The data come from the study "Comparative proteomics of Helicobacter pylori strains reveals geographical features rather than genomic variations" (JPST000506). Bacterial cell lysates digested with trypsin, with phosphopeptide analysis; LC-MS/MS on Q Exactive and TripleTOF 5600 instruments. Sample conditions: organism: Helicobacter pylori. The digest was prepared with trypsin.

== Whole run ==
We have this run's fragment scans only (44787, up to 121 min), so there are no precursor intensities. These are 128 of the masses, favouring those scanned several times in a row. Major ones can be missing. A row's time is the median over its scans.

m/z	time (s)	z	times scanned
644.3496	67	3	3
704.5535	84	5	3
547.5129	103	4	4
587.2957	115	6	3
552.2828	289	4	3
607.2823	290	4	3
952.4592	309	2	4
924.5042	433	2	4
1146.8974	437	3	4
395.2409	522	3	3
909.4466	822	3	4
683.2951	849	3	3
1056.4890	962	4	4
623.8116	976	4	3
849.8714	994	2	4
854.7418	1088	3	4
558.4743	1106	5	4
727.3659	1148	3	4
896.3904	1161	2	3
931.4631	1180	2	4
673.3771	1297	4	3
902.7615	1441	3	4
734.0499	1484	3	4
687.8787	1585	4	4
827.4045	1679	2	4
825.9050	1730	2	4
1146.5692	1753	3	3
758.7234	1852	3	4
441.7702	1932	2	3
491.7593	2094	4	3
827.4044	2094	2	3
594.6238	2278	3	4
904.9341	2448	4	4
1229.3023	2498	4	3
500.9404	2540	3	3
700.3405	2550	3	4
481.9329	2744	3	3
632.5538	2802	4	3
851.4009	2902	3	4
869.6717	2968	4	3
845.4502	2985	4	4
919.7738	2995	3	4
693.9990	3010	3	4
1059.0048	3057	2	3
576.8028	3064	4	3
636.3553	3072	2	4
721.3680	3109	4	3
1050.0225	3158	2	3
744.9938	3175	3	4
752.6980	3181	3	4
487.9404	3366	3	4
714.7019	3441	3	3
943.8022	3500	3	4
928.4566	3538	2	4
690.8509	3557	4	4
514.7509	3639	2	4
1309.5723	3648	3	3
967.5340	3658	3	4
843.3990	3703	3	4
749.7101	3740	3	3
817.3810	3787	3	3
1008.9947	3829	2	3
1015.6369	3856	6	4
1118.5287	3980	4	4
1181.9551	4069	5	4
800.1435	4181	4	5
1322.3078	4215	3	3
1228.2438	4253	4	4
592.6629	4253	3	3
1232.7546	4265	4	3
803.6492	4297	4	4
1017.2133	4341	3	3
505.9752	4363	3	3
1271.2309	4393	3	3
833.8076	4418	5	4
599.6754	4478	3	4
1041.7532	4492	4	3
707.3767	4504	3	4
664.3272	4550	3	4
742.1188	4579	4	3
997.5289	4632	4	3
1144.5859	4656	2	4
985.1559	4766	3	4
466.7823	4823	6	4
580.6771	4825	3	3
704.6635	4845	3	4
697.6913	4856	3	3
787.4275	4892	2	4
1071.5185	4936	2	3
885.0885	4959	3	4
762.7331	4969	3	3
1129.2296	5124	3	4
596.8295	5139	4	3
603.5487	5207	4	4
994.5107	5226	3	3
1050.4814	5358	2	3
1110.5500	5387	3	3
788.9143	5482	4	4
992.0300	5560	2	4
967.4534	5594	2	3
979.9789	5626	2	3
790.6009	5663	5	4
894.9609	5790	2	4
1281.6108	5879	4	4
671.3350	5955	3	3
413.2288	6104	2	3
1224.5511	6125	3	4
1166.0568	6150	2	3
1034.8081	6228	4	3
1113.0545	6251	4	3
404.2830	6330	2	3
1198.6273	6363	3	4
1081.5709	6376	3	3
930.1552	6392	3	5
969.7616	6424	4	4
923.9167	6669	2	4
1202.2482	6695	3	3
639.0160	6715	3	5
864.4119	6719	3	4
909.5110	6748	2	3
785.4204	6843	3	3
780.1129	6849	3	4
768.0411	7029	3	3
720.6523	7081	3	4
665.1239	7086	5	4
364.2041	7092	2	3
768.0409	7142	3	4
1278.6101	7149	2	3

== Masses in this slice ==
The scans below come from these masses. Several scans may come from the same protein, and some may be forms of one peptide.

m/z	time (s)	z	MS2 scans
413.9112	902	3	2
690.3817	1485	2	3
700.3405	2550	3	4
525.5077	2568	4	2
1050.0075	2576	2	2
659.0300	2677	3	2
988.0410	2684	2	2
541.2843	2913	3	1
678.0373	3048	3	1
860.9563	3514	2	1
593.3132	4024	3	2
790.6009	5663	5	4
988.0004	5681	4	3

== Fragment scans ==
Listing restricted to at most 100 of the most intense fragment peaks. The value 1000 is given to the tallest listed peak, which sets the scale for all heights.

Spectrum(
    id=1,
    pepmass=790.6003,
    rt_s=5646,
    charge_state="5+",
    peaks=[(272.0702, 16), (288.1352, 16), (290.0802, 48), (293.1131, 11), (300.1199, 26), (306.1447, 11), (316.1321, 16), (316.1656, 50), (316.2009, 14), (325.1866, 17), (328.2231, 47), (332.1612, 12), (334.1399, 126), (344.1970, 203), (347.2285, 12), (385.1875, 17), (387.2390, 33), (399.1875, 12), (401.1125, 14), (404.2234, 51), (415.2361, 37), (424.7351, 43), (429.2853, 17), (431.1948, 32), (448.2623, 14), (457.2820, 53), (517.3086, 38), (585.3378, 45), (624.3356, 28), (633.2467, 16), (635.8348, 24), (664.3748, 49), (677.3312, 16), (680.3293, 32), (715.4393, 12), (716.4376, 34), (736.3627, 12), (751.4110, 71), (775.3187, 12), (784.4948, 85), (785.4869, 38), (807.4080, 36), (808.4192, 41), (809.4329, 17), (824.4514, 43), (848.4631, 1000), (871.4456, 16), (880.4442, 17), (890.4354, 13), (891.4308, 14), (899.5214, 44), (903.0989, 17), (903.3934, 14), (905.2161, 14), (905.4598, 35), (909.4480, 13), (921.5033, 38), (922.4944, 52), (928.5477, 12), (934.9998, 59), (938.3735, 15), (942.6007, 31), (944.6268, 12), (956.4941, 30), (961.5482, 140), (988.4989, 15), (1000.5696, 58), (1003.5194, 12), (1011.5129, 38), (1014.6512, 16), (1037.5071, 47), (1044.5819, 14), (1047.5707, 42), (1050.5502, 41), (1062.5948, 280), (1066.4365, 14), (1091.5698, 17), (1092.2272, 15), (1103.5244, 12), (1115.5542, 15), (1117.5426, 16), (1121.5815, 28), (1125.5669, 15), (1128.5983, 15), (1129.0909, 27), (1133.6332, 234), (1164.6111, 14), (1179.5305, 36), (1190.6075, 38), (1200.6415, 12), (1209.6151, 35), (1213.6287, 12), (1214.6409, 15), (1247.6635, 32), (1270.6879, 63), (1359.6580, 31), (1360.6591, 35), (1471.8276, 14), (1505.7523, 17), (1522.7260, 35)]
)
Suggested sequence: FDAPFVLQSFC[Carbamidomethyl]HTAAYPKPSDVSLHATLPSFITQR, 0.90
Fragment annotation: 300.1199 -> int(PSD), 306.1447 -> a3, 316.1321 -> b3-H2O, 316.1656 -> int(APF), 332.1612 -> int(AYP), 334.1399 -> b3, 344.1970 -> int(PFV), 399.1875 -> int(PSDV), 404.2234 -> y3, 415.2361 -> int(APFV), 424.7351 -> y7^2, 431.1948 -> b4, 457.2820 -> int(PFVL), 517.3086 -> y4, 585.3378 -> int(PFVLQ), 624.3356 -> int(PKPSDV), 664.3748 -> y5, 677.3312 -> b6, 751.4110 -> y6, 848.4631 -> y7, 934.9998 -> y17^2, 961.5482 -> y8, 1044.5819 -> y9-H2O, 1047.5707 -> y19^2, 1062.5948 -> y9, 1091.5698 -> y29^3, 1129.0909 -> y20^2, 1133.6332 -> y10, 1164.6111 -> y21^2, 1270.6879 -> y11

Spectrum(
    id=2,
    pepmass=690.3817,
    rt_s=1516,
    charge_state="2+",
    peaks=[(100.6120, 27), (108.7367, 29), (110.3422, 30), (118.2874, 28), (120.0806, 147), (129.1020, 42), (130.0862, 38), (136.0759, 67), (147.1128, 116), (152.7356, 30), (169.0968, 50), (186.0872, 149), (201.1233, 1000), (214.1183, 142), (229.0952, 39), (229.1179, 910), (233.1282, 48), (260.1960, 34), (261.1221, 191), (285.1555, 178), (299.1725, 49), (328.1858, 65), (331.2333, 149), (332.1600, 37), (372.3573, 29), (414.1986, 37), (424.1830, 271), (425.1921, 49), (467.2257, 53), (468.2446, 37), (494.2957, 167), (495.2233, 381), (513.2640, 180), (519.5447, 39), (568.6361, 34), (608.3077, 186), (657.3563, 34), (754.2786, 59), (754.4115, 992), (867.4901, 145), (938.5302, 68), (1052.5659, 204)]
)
Suggested sequence: DLVNAIPYYAIK, 0.99
Fragment annotation: 129.1020 -> y1-H2O, 130.0862 -> y1-NH3, 136.0759 -> immonium Y, 147.1128 -> y1, 186.0872 -> int(NA), 201.1233 -> a2, 214.1183 -> int(VN), 229.1179 -> b2, 233.1282 -> int(PY-CO), 260.1960 -> y2, 261.1221 -> int(PY), 285.1555 -> int(VNA), 299.1725 -> int(NAI), 328.1858 -> b3, 331.2333 -> y3, 424.1830 -> int(PYY), 425.1921 -> int(PYY) isotope, 494.2957 -> y4, 495.2233 -> int(PYYA), 513.2640 -> b5, 608.3077 -> int(PYYAI), 657.3563 -> y5, 754.4115 -> y6, 867.4901 -> y7, 938.5302 -> y8, 1052.5659 -> y9

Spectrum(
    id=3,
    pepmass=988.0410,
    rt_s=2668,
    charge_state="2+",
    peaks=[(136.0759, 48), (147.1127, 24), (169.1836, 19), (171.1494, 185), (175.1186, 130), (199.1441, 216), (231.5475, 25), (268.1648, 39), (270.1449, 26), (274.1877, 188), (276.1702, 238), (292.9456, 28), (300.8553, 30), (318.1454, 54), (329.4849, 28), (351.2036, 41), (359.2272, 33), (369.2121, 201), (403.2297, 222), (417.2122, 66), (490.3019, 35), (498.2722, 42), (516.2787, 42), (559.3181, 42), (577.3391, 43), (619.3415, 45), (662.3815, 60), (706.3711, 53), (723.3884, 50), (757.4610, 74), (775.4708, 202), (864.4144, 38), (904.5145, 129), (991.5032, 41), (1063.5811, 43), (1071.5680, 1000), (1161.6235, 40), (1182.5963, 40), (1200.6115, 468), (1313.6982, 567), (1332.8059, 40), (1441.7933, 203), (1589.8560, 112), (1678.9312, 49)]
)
Suggested sequence: VVSTFKLEPETLLDEVR, 0.99
Fragment annotation: 171.1494 -> a2, 175.1186 -> y1, 199.1441 -> b2, 268.1648 -> b3-H2O, 274.1877 -> y2, 276.1702 -> int(FK), 369.2121 -> b4-H2O, 403.2297 -> y3, 490.3019 -> int(TFKL), 516.2787 -> b5-H2O, 662.3815 -> b6, 757.4610 -> b7-H2O, 775.4708 -> b7, 904.5145 -> b8, 1071.5680 -> y9, 1182.5963 -> y10-H2O, 1200.6115 -> y10, 1313.6982 -> y11, 1441.7933 -> y12

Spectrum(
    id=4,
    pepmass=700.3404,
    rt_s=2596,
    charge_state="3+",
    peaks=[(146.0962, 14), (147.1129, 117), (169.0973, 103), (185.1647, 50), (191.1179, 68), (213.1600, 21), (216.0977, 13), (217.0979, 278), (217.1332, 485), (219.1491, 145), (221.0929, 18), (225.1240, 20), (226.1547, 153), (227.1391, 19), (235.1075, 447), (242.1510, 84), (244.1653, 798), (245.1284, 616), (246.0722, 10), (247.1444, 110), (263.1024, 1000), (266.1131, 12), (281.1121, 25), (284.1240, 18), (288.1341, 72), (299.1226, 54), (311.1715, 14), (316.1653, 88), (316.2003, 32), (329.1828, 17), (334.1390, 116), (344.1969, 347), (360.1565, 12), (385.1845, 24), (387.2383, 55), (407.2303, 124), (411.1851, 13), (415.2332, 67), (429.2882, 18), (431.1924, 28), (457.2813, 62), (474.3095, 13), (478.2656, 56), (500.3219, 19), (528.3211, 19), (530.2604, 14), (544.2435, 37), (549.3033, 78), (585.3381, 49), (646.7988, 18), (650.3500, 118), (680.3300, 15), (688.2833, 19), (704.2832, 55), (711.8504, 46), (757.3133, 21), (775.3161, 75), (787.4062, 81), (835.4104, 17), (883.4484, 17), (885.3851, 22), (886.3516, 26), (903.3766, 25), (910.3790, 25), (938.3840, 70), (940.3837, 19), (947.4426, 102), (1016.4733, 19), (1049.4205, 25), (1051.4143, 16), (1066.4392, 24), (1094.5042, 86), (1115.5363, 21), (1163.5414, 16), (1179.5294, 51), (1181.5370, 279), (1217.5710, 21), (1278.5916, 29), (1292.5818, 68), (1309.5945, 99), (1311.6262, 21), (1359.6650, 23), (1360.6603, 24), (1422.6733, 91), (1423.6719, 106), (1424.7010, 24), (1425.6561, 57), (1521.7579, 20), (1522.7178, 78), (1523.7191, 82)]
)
Suggested sequence: FDAPFVLQSFC[Carbamidomethyl]HTAAYPK, 0.99
Fragment annotation: 147.1129 -> y1, 169.0973 -> int(AP), 185.1647 -> int(VL-CO), 213.1600 -> int(VL), 216.0977 -> int(QS), 217.1332 -> int(PF-CO), 219.1491 -> int(FV-CO), 226.1547 -> y2-H2O, 227.1391 -> y2-NH3, 235.1075 -> a2, 242.1510 -> int(LQ), 244.1653 -> y2, 245.1284 -> int(PF), 247.1444 -> int(FV), 263.1024 -> b2, 284.1240 -> int(DAP), 311.1715 -> int(LQS-H2O), 316.1653 -> int(APF), 329.1828 -> int(LQS), 334.1390 -> b3, 344.1969 -> int(PFV), 407.2303 -> y3, 415.2332 -> int(APFV), 431.1924 -> b4, 457.2813 -> int(PFVL), 478.2656 -> y4, 549.3033 -> y5, 585.3381 -> int(PFVLQ), 646.7988 -> y11-NH3^2, 650.3500 -> y6, 711.8504 -> y12^2, 787.4062 -> y7, 883.4484 -> y15^2, 947.4426 -> y8, 1094.5042 -> y9, 1163.5414 -> y10-H2O, 1181.5370 -> y10, 1292.5818 -> y11-NH3, 1309.5945 -> y11, 1422.6733 -> y12, 1423.6719 -> y12 isotope, 1521.7579 -> y13

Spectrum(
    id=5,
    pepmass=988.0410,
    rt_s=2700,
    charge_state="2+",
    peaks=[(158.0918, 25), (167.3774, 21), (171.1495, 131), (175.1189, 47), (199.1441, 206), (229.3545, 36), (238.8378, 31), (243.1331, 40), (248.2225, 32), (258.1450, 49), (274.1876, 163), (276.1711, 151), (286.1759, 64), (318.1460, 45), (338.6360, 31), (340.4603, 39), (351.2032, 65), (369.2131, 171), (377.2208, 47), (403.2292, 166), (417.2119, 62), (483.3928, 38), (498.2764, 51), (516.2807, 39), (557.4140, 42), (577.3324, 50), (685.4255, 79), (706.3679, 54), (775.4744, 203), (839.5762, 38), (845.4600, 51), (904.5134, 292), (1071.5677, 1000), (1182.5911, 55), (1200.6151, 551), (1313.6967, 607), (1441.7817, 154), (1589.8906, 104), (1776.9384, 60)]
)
Same precursor as scan 3. Shared peaks include scan 3's b8, y1, y2, y3, y9, y10, y11 and y12.
Suggested sequence: VVSTFKLEPETLLDEVR, 0.99
Fragment annotation: 158.0918 -> y1-NH3, 171.1495 -> a2, 175.1189 -> y1, 199.1441 -> b2, 243.1331 -> int(LE), 274.1876 -> y2, 276.1711 -> int(FK), 286.1759 -> b3, 369.2131 -> b4-H2O, 377.2208 -> int(TFK), 403.2292 -> y3, 516.2807 -> b5-H2O, 775.4744 -> b7, 904.5134 -> b8, 1071.5677 -> y9, 1182.5911 -> y10-H2O, 1200.6151 -> y10, 1313.6967 -> y11, 1441.7817 -> y12, 1776.9384 -> y15

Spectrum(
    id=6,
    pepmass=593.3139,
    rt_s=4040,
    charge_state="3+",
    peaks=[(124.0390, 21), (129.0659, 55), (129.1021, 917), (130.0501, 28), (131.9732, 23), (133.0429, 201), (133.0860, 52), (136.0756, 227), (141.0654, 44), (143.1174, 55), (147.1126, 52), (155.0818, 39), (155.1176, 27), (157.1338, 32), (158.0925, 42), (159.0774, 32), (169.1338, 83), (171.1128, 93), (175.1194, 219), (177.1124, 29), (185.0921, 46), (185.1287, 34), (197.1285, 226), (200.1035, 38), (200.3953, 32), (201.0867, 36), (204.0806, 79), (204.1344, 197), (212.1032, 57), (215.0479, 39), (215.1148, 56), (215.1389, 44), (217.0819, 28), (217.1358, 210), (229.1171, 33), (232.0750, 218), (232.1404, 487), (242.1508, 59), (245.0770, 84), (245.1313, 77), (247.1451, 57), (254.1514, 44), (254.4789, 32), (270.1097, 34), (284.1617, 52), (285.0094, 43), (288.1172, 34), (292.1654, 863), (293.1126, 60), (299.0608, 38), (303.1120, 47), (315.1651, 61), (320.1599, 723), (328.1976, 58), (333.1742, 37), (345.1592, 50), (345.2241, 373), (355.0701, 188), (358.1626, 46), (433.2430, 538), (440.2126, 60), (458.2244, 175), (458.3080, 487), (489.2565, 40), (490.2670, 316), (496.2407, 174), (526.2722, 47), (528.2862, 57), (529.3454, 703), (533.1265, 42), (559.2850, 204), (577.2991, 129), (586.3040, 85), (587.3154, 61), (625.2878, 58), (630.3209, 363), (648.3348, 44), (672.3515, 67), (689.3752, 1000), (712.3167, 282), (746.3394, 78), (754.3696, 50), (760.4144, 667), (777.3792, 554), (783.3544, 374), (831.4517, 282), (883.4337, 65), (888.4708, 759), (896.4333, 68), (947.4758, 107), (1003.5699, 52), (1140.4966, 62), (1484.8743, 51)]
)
Suggested sequence: [Carbamidomethyl]-VYLGSAELGAAC[Carbamidomethyl]ALLGR, 0.75
Fragment annotation: 129.0659 -> int(GA), 129.1021 -> a1, 133.0429 -> immonium C(cam), 136.0756 -> immonium Y, 141.0654 -> int(SA-H2O), 143.1174 -> int(LG-CO), 157.1338 -> int(AL-CO), 158.0925 -> y1-NH3, 159.0774 -> int(SA), 171.1128 -> int(LG), 175.1194 -> y1, 185.1287 -> int(AL), 200.1035 -> int(GAA), 201.0867 -> int(AE), 204.0806 -> int(AC[Carbamidomethyl]-CO), 215.1148 -> y2-NH3, 232.0750 -> int(AC[Carbamidomethyl]), 232.1404 -> y2, 242.1508 -> int(LGA), 270.1097 -> int(SAE-H2O), 288.1172 -> int(SAE), 292.1654 -> a2, 303.1120 -> int(AAC[Carbamidomethyl]), 320.1599 -> b2, 328.1976 -> y3-NH3, 345.1592 -> int(C[Carbamidomethyl]AL), 345.2241 -> y3, 433.2430 -> b3, 458.3080 -> y4, 490.2670 -> b4, 529.3454 -> y5, 559.2850 -> b5-H2O, 577.2991 -> b5, 587.3154 -> prec-H2O^3, 630.3209 -> b6-H2O, 648.3348 -> b6, 672.3515 -> y6-NH3, 689.3752 -> y6, 760.4144 -> y7, 777.3792 -> b7, 831.4517 -> y8, 888.4708 -> y9, 947.4758 -> b9

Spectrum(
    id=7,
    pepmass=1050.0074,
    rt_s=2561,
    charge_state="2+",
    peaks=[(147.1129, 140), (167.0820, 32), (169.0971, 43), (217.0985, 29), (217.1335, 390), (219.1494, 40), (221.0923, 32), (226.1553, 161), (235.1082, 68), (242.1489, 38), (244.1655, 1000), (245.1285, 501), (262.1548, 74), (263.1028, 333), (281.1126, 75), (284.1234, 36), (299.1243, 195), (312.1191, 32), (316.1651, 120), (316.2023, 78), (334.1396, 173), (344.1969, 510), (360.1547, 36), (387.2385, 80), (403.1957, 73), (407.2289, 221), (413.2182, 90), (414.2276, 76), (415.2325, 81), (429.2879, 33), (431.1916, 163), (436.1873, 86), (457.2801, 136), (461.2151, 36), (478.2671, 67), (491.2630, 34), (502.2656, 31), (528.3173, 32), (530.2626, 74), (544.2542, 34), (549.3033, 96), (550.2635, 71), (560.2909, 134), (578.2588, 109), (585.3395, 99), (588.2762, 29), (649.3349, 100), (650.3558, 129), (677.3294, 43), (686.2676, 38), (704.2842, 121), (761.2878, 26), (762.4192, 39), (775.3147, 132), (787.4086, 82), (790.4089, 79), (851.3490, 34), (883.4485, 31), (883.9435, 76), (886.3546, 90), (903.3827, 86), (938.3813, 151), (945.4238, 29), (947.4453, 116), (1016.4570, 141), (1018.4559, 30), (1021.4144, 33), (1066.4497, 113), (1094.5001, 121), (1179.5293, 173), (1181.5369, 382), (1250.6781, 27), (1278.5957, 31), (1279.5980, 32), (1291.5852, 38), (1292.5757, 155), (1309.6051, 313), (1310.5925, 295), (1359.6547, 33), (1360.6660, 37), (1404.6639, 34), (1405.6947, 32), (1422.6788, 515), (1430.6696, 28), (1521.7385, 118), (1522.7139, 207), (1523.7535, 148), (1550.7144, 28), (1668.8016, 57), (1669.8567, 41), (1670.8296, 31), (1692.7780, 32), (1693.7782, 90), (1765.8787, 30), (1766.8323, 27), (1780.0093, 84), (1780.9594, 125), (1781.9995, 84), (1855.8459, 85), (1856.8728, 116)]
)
Same neutral mass as scan 4, at another charge. Shared peaks include that scan's y7, y8, y9, y10, y11, y12, y13 and y15^2.
Suggested sequence: FDAPFVLQSFC[Carbamidomethyl]HTAAYPK, 0.99
Fragment annotation: 147.1129 -> y1, 169.0971 -> int(AP), 217.1335 -> int(PF-CO), 226.1553 -> y2-H2O, 235.1082 -> a2, 242.1489 -> int(LQ), 244.1655 -> y2, 245.1285 -> int(PF), 263.1028 -> b2, 284.1234 -> int(DAP), 316.1651 -> int(APF), 334.1396 -> b3, 344.1969 -> int(PFV), 403.1957 -> a4, 407.2289 -> y3, 415.2325 -> int(APFV), 431.1916 -> b4, 457.2801 -> int(PFVL), 478.2671 -> y4, 549.3033 -> y5, 550.2635 -> a5, 578.2588 -> b5, 585.3395 -> int(PFVLQ), 649.3349 -> a6, 650.3558 -> y6, 677.3294 -> b6, 762.4192 -> a7, 787.4086 -> y7, 790.4089 -> b7, 883.4485 -> y15^2, 947.4453 -> y8, 1094.5001 -> y9, 1181.5369 -> y10, 1291.5852 -> y11-H2O, 1292.5757 -> y11-NH3, 1309.6051 -> y11, 1310.5925 -> y11 isotope, 1404.6639 -> y12-H2O, 1422.6788 -> y12, 1521.7385 -> y13, 1522.7139 -> a13, 1550.7144 -> b13, 1668.8016 -> y14, 1692.7780 -> b15, 1765.8787 -> y15, 1855.8459 -> b16, 1856.8728 -> b16 isotope

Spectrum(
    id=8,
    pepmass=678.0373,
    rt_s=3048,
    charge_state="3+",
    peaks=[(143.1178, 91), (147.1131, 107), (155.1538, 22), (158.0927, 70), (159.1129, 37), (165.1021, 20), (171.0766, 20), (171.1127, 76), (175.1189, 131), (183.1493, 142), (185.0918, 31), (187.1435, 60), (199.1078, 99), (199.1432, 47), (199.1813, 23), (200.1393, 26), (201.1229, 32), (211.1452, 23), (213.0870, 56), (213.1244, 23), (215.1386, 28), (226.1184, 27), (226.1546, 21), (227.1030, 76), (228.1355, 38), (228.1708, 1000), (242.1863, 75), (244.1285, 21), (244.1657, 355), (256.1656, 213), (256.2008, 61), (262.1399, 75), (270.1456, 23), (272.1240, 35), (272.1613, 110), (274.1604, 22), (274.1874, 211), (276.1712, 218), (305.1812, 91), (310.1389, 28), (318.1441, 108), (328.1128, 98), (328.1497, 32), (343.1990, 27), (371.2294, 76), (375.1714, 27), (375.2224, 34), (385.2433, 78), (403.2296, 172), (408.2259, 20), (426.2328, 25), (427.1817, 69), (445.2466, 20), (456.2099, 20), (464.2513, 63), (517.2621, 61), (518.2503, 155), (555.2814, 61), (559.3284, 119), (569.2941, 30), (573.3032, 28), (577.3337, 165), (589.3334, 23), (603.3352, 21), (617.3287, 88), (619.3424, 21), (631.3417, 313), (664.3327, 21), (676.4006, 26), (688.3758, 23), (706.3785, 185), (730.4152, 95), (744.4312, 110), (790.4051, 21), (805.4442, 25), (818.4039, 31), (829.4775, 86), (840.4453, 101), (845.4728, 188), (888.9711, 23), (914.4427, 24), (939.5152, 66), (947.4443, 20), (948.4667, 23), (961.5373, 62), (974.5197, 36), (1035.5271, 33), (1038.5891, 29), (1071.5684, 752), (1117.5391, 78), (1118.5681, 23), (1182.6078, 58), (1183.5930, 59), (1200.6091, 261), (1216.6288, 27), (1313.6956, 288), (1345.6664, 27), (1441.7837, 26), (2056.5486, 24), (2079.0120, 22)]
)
Relative to scan 3, this peptide measures about 57.02 Da heavier. Shared peaks include scan 3's y1, y2, y3, y9, y10, y11 and y12. Moved by the same mass: that scan's b2 to 256.1656, b8 to 961.5373.
Suggested sequence: [Carbamidomethyl]-VVSTFKLEPETLLDEVR, 0.70
Fragment annotation: 158.0927 -> y1-NH3, 175.1189 -> y1, 187.1435 -> int(TL-CO), 199.1078 -> int(EP-CO), 215.1386 -> int(TL), 227.1030 -> int(EP), 228.1708 -> a2, 242.1863 -> int(KL), 256.1656 -> b2, 274.1874 -> y2, 276.1712 -> int(FK), 310.1389 -> int(PET-H2O), 328.1497 -> int(PET), 343.1990 -> b3, 371.2294 -> int(KLE), 403.2296 -> y3, 426.2328 -> b4-H2O, 464.2513 -> int(STFK), 573.3032 -> b5-H2O, 631.3417 -> y5, 744.4312 -> y6, 845.4728 -> y7, 888.9711 -> y15^2, 961.5373 -> b8, 974.5197 -> y8, 1071.5684 -> y9, 1182.6078 -> y10-H2O, 1183.5930 -> y10-NH3, 1200.6091 -> y10, 1313.6956 -> y11, 1441.7837 -> y12

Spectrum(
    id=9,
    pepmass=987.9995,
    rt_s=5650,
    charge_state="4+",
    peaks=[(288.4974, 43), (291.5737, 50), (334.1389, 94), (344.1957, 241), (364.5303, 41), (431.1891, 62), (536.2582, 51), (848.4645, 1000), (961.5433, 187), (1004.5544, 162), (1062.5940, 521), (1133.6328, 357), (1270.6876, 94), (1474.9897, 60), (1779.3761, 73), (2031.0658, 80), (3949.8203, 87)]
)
Same neutral mass as scan 1, at another charge and at about the same time. The peaks in common include that scan's b3, b4, y7, y8, y9, y10 and y11.
Suggested sequence: FDAPFVLQSFC[Carbamidomethyl]HTAAYPKPSDVSLHATLPSFITQR, 0.60
Fragment annotation: 334.1389 -> b3, 344.1957 -> int(PFV), 431.1891 -> b4, 848.4645 -> y7, 961.5433 -> y8, 1062.5940 -> y9, 1133.6328 -> y10, 1270.6876 -> y11

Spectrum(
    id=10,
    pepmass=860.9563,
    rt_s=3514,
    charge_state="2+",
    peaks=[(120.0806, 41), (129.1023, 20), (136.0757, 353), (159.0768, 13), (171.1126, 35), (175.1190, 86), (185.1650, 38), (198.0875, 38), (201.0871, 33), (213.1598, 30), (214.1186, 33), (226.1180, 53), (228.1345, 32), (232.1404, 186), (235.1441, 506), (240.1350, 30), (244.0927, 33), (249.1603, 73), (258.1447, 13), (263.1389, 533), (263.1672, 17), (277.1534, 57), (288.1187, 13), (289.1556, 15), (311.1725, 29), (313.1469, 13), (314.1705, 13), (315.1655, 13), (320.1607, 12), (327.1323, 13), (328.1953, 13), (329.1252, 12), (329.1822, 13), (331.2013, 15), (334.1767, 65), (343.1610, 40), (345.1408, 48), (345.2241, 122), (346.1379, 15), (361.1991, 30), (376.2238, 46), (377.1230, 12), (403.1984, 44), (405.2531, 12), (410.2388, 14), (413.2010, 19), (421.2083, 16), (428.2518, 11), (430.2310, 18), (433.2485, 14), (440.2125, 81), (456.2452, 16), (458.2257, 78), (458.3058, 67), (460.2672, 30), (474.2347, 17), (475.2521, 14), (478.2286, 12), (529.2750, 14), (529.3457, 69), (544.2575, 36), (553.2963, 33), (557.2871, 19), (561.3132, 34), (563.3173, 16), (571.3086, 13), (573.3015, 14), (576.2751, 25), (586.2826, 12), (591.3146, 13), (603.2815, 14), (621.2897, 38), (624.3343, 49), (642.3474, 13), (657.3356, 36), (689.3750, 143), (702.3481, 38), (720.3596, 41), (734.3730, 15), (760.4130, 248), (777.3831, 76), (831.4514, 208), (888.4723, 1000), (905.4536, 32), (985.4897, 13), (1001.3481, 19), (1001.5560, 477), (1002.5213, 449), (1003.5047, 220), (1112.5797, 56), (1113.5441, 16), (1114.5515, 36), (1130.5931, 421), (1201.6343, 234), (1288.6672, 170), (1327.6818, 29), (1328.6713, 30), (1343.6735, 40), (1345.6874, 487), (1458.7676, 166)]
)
Suggested sequence: VYLGSAELGAAC[Carbamidomethyl]ALLGR, 0.99
Fragment annotation: 136.0757 -> immonium Y, 159.0768 -> int(SA), 171.1126 -> int(LG), 175.1190 -> y1, 201.0871 -> int(AE), 232.1404 -> y2, 235.1441 -> a2, 240.1350 -> int(LGS-H2O), 249.1603 -> int(YL-CO), 258.1447 -> int(LGS), 263.1389 -> b2, 277.1534 -> int(YL), 288.1187 -> int(SAE), 314.1705 -> int(AEL), 328.1953 -> y3-NH3, 329.1822 -> int(LGSA), 334.1767 -> int(YLG), 345.1408 -> int(GSAE), 345.2241 -> y3, 346.1379 -> int(GSAE) isotope, 376.2238 -> b3, 405.2531 -> a4, 421.2083 -> int(YLGS), 433.2485 -> b4, 458.3058 -> y4, 529.3457 -> y5, 557.2871 -> y11-NH3^2, 563.3173 -> a6, 573.3015 -> b6-H2O, 591.3146 -> b6, 689.3750 -> y6, 702.3481 -> b7-H2O, 720.3596 -> b7, 760.4130 -> y7, 831.4514 -> y8, 888.4723 -> y9, 1001.5560 -> y10, 1112.5797 -> y11-H2O, 1130.5931 -> y11, 1201.6343 -> y12, 1288.6672 -> y13, 1327.6818 -> y14-H2O, 1328.6713 -> y14-NH3, 1345.6874 -> y14, 1458.7676 -> y15

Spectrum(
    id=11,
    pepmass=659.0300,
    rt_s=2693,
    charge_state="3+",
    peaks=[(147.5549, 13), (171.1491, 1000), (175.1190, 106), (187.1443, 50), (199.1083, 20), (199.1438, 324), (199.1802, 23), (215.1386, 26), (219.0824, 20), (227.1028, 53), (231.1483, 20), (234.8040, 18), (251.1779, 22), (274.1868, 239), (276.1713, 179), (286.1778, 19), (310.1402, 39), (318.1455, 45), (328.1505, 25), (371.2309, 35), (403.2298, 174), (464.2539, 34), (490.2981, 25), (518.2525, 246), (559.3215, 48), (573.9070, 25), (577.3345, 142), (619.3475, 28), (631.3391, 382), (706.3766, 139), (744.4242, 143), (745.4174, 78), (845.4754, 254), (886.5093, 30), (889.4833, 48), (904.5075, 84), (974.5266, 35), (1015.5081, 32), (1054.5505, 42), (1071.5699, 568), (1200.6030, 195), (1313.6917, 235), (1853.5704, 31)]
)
Same neutral mass as scan 3, in a different charge state and at about the same time. Shared peaks include scan 3's b2, b8, y1, y2, y3, y9, y10 and y11.
Suggested sequence: VVSTFKLEPETLLDEVR, 0.99
Fragment annotation: 171.1491 -> a2, 175.1190 -> y1, 187.1443 -> int(TL-CO), 199.1083 -> int(EP-CO), 199.1438 -> b2, 215.1386 -> int(TL), 227.1028 -> int(EP), 274.1868 -> y2, 276.1713 -> int(FK), 286.1778 -> b3, 310.1402 -> int(PET-H2O), 328.1505 -> int(PET), 371.2309 -> int(KLE), 403.2298 -> y3, 464.2539 -> int(STFK), 490.2981 -> int(TFKL), 518.2525 -> y4, 631.3391 -> y5, 744.4242 -> y6, 745.4174 -> y6 isotope, 845.4754 -> y7, 886.5093 -> b8-H2O, 904.5075 -> b8, 974.5266 -> y8, 1054.5505 -> y9-NH3, 1071.5699 -> y9, 1200.6030 -> y10, 1313.6917 -> y11

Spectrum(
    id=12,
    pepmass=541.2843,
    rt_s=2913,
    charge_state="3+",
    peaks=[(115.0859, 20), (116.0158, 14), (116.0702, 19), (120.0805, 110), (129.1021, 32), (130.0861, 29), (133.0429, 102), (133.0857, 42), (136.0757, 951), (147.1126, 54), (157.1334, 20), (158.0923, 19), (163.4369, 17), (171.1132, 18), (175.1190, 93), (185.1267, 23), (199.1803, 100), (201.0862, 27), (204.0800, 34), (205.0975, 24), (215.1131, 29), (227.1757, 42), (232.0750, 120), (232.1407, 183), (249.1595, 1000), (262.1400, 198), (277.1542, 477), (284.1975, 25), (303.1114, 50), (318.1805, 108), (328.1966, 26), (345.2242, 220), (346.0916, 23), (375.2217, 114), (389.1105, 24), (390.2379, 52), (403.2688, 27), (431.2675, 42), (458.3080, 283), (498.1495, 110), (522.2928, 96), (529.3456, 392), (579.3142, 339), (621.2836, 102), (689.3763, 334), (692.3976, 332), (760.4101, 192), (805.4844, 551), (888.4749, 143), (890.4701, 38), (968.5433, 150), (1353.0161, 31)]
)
Relative to scan 10, this peptide measures about 99.07 Da lighter. Recurring here: that scan's y1, y2, y3, y4, y5, y6, y7 and y9. Moved by the same mass: scan 10's b3 to 277.1542 (b2 here), b7 to 621.2836 (b6 here).
Suggested sequence: YLGSAELGAAC[Carbamidomethyl]ALLGR, 0.99
Fragment annotation: 133.0429 -> immonium C(cam), 136.0757 -> immonium Y, 157.1334 -> int(AL-CO), 158.0923 -> y1-NH3, 171.1132 -> int(LG), 175.1190 -> y1, 185.1267 -> int(AL), 199.1803 -> int(LL-CO), 201.0862 -> int(AE), 204.0800 -> int(AC[Carbamidomethyl]-CO), 215.1131 -> y2-NH3, 227.1757 -> int(LL), 232.0750 -> int(AC[Carbamidomethyl]), 232.1407 -> y2, 249.1595 -> a2, 277.1542 -> b2, 284.1975 -> int(LLG), 303.1114 -> int(AAC[Carbamidomethyl]), 328.1966 -> y3-NH3, 345.2242 -> y3, 458.3080 -> y4, 529.3456 -> y5, 621.2836 -> b6, 689.3763 -> y6, 760.4101 -> y7, 888.4749 -> y9

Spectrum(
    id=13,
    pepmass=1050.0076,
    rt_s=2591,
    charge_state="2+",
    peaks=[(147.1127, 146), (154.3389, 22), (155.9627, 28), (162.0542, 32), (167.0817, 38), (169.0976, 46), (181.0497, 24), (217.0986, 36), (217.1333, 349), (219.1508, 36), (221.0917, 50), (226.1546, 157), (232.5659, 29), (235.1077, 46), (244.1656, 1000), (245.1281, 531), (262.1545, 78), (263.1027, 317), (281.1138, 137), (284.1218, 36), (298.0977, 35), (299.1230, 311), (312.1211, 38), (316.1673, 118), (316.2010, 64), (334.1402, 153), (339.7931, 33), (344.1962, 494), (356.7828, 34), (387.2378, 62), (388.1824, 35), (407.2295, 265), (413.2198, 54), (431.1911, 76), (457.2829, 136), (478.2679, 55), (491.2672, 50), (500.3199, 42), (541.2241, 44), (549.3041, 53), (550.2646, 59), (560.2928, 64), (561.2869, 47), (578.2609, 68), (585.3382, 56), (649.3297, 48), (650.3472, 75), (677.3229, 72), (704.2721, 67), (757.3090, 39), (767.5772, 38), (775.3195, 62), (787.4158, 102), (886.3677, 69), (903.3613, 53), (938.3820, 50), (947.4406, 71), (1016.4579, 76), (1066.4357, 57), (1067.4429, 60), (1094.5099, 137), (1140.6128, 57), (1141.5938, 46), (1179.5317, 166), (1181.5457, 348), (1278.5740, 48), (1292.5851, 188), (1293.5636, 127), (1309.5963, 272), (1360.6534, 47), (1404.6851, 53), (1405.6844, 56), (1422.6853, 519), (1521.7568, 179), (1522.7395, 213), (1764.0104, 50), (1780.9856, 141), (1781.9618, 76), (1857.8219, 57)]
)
Same precursor as scan 7. Shared peaks include scan 7's y6, y7, y8, y9, y10, y11, y12 and y13.
Suggested sequence: FDAPFVLQSFC[Carbamidomethyl]HTAAYPK, 0.99
Fragment annotation: 147.1127 -> y1, 169.0976 -> int(AP), 217.1333 -> int(PF-CO), 226.1546 -> y2-H2O, 235.1077 -> a2, 244.1656 -> y2, 245.1281 -> int(PF), 263.1027 -> b2, 284.1218 -> int(DAP), 298.0977 -> int(C[Carbamidomethyl]H), 316.1673 -> int(APF), 334.1402 -> b3, 344.1962 -> int(PFV), 407.2295 -> y3, 431.1911 -> b4, 457.2829 -> int(PFVL), 478.2679 -> y4, 549.3041 -> y5, 550.2646 -> a5, 578.2609 -> b5, 585.3382 -> int(PFVLQ), 649.3297 -> a6, 650.3472 -> y6, 677.3229 -> b6, 787.4158 -> y7, 947.4406 -> y8, 1094.5099 -> y9, 1181.5457 -> y10, 1292.5851 -> y11-NH3, 1309.5963 -> y11, 1404.6851 -> y12-H2O, 1405.6844 -> y12-H2O isotope, 1422.6853 -> y12, 1521.7568 -> y13, 1522.7395 -> y13 isotope

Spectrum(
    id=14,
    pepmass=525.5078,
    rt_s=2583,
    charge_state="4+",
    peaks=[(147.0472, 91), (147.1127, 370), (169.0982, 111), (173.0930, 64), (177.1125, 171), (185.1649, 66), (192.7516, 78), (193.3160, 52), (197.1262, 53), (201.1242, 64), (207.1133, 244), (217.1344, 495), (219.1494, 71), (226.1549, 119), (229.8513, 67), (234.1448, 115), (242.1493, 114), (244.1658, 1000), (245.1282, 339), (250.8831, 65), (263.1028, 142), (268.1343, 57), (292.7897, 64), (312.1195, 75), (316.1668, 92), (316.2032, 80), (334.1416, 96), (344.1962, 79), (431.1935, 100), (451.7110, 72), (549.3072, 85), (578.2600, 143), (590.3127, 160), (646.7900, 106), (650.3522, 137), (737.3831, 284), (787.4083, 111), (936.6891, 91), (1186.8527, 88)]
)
The same neutral mass as scan 13, at another charge and at about the same time. Shared peaks include that scan's b3, b4, b5, y1, y2, y5, y6 and y7.
Suggested sequence: FDAPFVLQSFC[Carbamidomethyl]HTAAYPK, 0.99
Fragment annotation: 147.1127 -> y1, 226.1549 -> y2-H2O, 244.1658 -> y2, 263.1028 -> b2, 316.1668 -> int(APF), 334.1416 -> b3, 344.1962 -> int(PFV), 431.1935 -> b4, 549.3072 -> y5, 578.2600 -> b5, 646.7900 -> y11-NH3^2, 650.3522 -> y6, 787.4083 -> y7

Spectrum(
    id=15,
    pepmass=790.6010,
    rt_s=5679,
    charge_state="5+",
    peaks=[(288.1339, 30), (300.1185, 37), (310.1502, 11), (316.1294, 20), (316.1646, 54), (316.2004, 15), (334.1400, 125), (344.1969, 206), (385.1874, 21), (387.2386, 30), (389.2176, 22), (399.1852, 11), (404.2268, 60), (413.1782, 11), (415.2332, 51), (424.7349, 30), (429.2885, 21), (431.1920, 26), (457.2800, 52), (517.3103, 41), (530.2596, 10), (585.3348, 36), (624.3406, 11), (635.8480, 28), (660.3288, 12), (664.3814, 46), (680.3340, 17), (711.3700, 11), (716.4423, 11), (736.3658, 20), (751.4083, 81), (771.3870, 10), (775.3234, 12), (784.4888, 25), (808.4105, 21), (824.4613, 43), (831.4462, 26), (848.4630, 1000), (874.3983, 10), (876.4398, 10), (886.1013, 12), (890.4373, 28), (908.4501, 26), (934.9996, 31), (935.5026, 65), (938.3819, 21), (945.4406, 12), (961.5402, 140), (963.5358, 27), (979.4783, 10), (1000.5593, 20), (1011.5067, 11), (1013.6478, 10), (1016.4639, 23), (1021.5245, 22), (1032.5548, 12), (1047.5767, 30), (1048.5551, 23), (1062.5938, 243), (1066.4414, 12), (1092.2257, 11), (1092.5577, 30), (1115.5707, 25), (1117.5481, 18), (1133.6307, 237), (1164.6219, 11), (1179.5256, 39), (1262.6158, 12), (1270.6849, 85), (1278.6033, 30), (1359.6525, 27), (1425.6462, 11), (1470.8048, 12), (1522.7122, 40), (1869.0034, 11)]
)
Same precursor as scan 1. Shared peaks include scan 1's y7^2, y8, y9, y10, y11, y17^2, y19^2 and y21^2.
Suggested sequence: FDAPFVLQSFC[Carbamidomethyl]HTAAYPKPSDVSLHATLPSFITQR, 0.90
Fragment annotation: 300.1185 -> int(PSD), 310.1502 -> int(HTA), 316.1294 -> b3-H2O, 316.1646 -> int(APF), 334.1400 -> b3, 344.1969 -> int(PFV), 389.2176 -> int(YPK), 399.1852 -> int(PSDV), 404.2268 -> y3, 413.1782 -> b4-H2O, 415.2332 -> int(APFV), 424.7349 -> y7^2, 431.1920 -> b4, 457.2800 -> int(PFVL), 517.3103 -> y4, 585.3348 -> int(PFVLQ), 624.3406 -> int(PKPSDV), 635.8480 -> y11^2, 664.3814 -> y5, 751.4083 -> y6, 848.4630 -> y7, 934.9996 -> y17^2, 935.5026 -> y17^2 isotope, 961.5402 -> y8, 1047.5767 -> y19^2, 1062.5938 -> y9, 1133.6307 -> y10, 1164.6219 -> y21^2, 1270.6849 -> y11, 1470.8048 -> y13, 1869.0034 -> y17

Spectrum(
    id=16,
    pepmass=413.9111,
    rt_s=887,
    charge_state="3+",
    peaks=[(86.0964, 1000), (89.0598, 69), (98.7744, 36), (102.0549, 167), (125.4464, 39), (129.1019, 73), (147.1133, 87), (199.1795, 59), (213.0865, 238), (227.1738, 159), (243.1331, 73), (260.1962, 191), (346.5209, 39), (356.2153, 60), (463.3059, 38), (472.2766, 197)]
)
Suggested sequence: ILEIEGLPDIK, 0.99
Fragment annotation: 86.0964 -> immonium L/I, 102.0549 -> immonium E, 129.1019 -> y1-H2O, 147.1133 -> y1, 199.1795 -> a2, 213.0865 -> int(PD), 227.1738 -> b2, 243.1331 -> int(LE), 260.1962 -> y2, 356.2153 -> b3, 472.2766 -> y4

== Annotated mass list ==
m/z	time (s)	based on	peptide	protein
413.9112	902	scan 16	ILEIEGLPDIK	acnB
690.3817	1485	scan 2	DLVNAIPYYAIK	acnB
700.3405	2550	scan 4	FDAPFVLQSFC[Carbamidomethyl]HTAAYPK	acnB
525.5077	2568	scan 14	FDAPFVLQSFC[Carbamidomethyl]HTAAYPK	acnB
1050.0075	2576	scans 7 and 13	FDAPFVLQSFC[Carbamidomethyl]HTAAYPK	acnB
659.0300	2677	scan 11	VVSTFKLEPETLLDEVR	acnB
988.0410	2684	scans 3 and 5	VVSTFKLEPETLLDEVR	acnB
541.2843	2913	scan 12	YLGSAELGAAC[Carbamidomethyl]ALLGR	acnB
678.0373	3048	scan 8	[Carbamidomethyl]-VVSTFKLEPETLLDEVR (uncertain)	acnB, if the peptide is right
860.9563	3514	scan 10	VYLGSAELGAAC[Carbamidomethyl]ALLGR	acnB
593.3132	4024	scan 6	[Carbamidomethyl]-VYLGSAELGAAC[Carbamidomethyl]ALLGR (uncertain)	acnB, if the peptide is right
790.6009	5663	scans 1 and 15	FDAPFVLQSFC[Carbamidomethyl]HTAAYPKPSDVSLHATLPSFITQR	a variant or close relative of acnB
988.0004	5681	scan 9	FDAPFVLQSFC[Carbamidomethyl]HTAAYPKPSDVSLHATLPSFITQR (uncertain)	a variant or close relative of acnB, if the peptide is right

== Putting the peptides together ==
- Scans 1, 2, 3, 4, 5, 7, 10, 11, 12, 13, 14, 15 and 16: 7 peptides of Aconitate hydratase B (acnB, P56418) or of its close relatives. Scans 6, 8 and 9 may belong here too.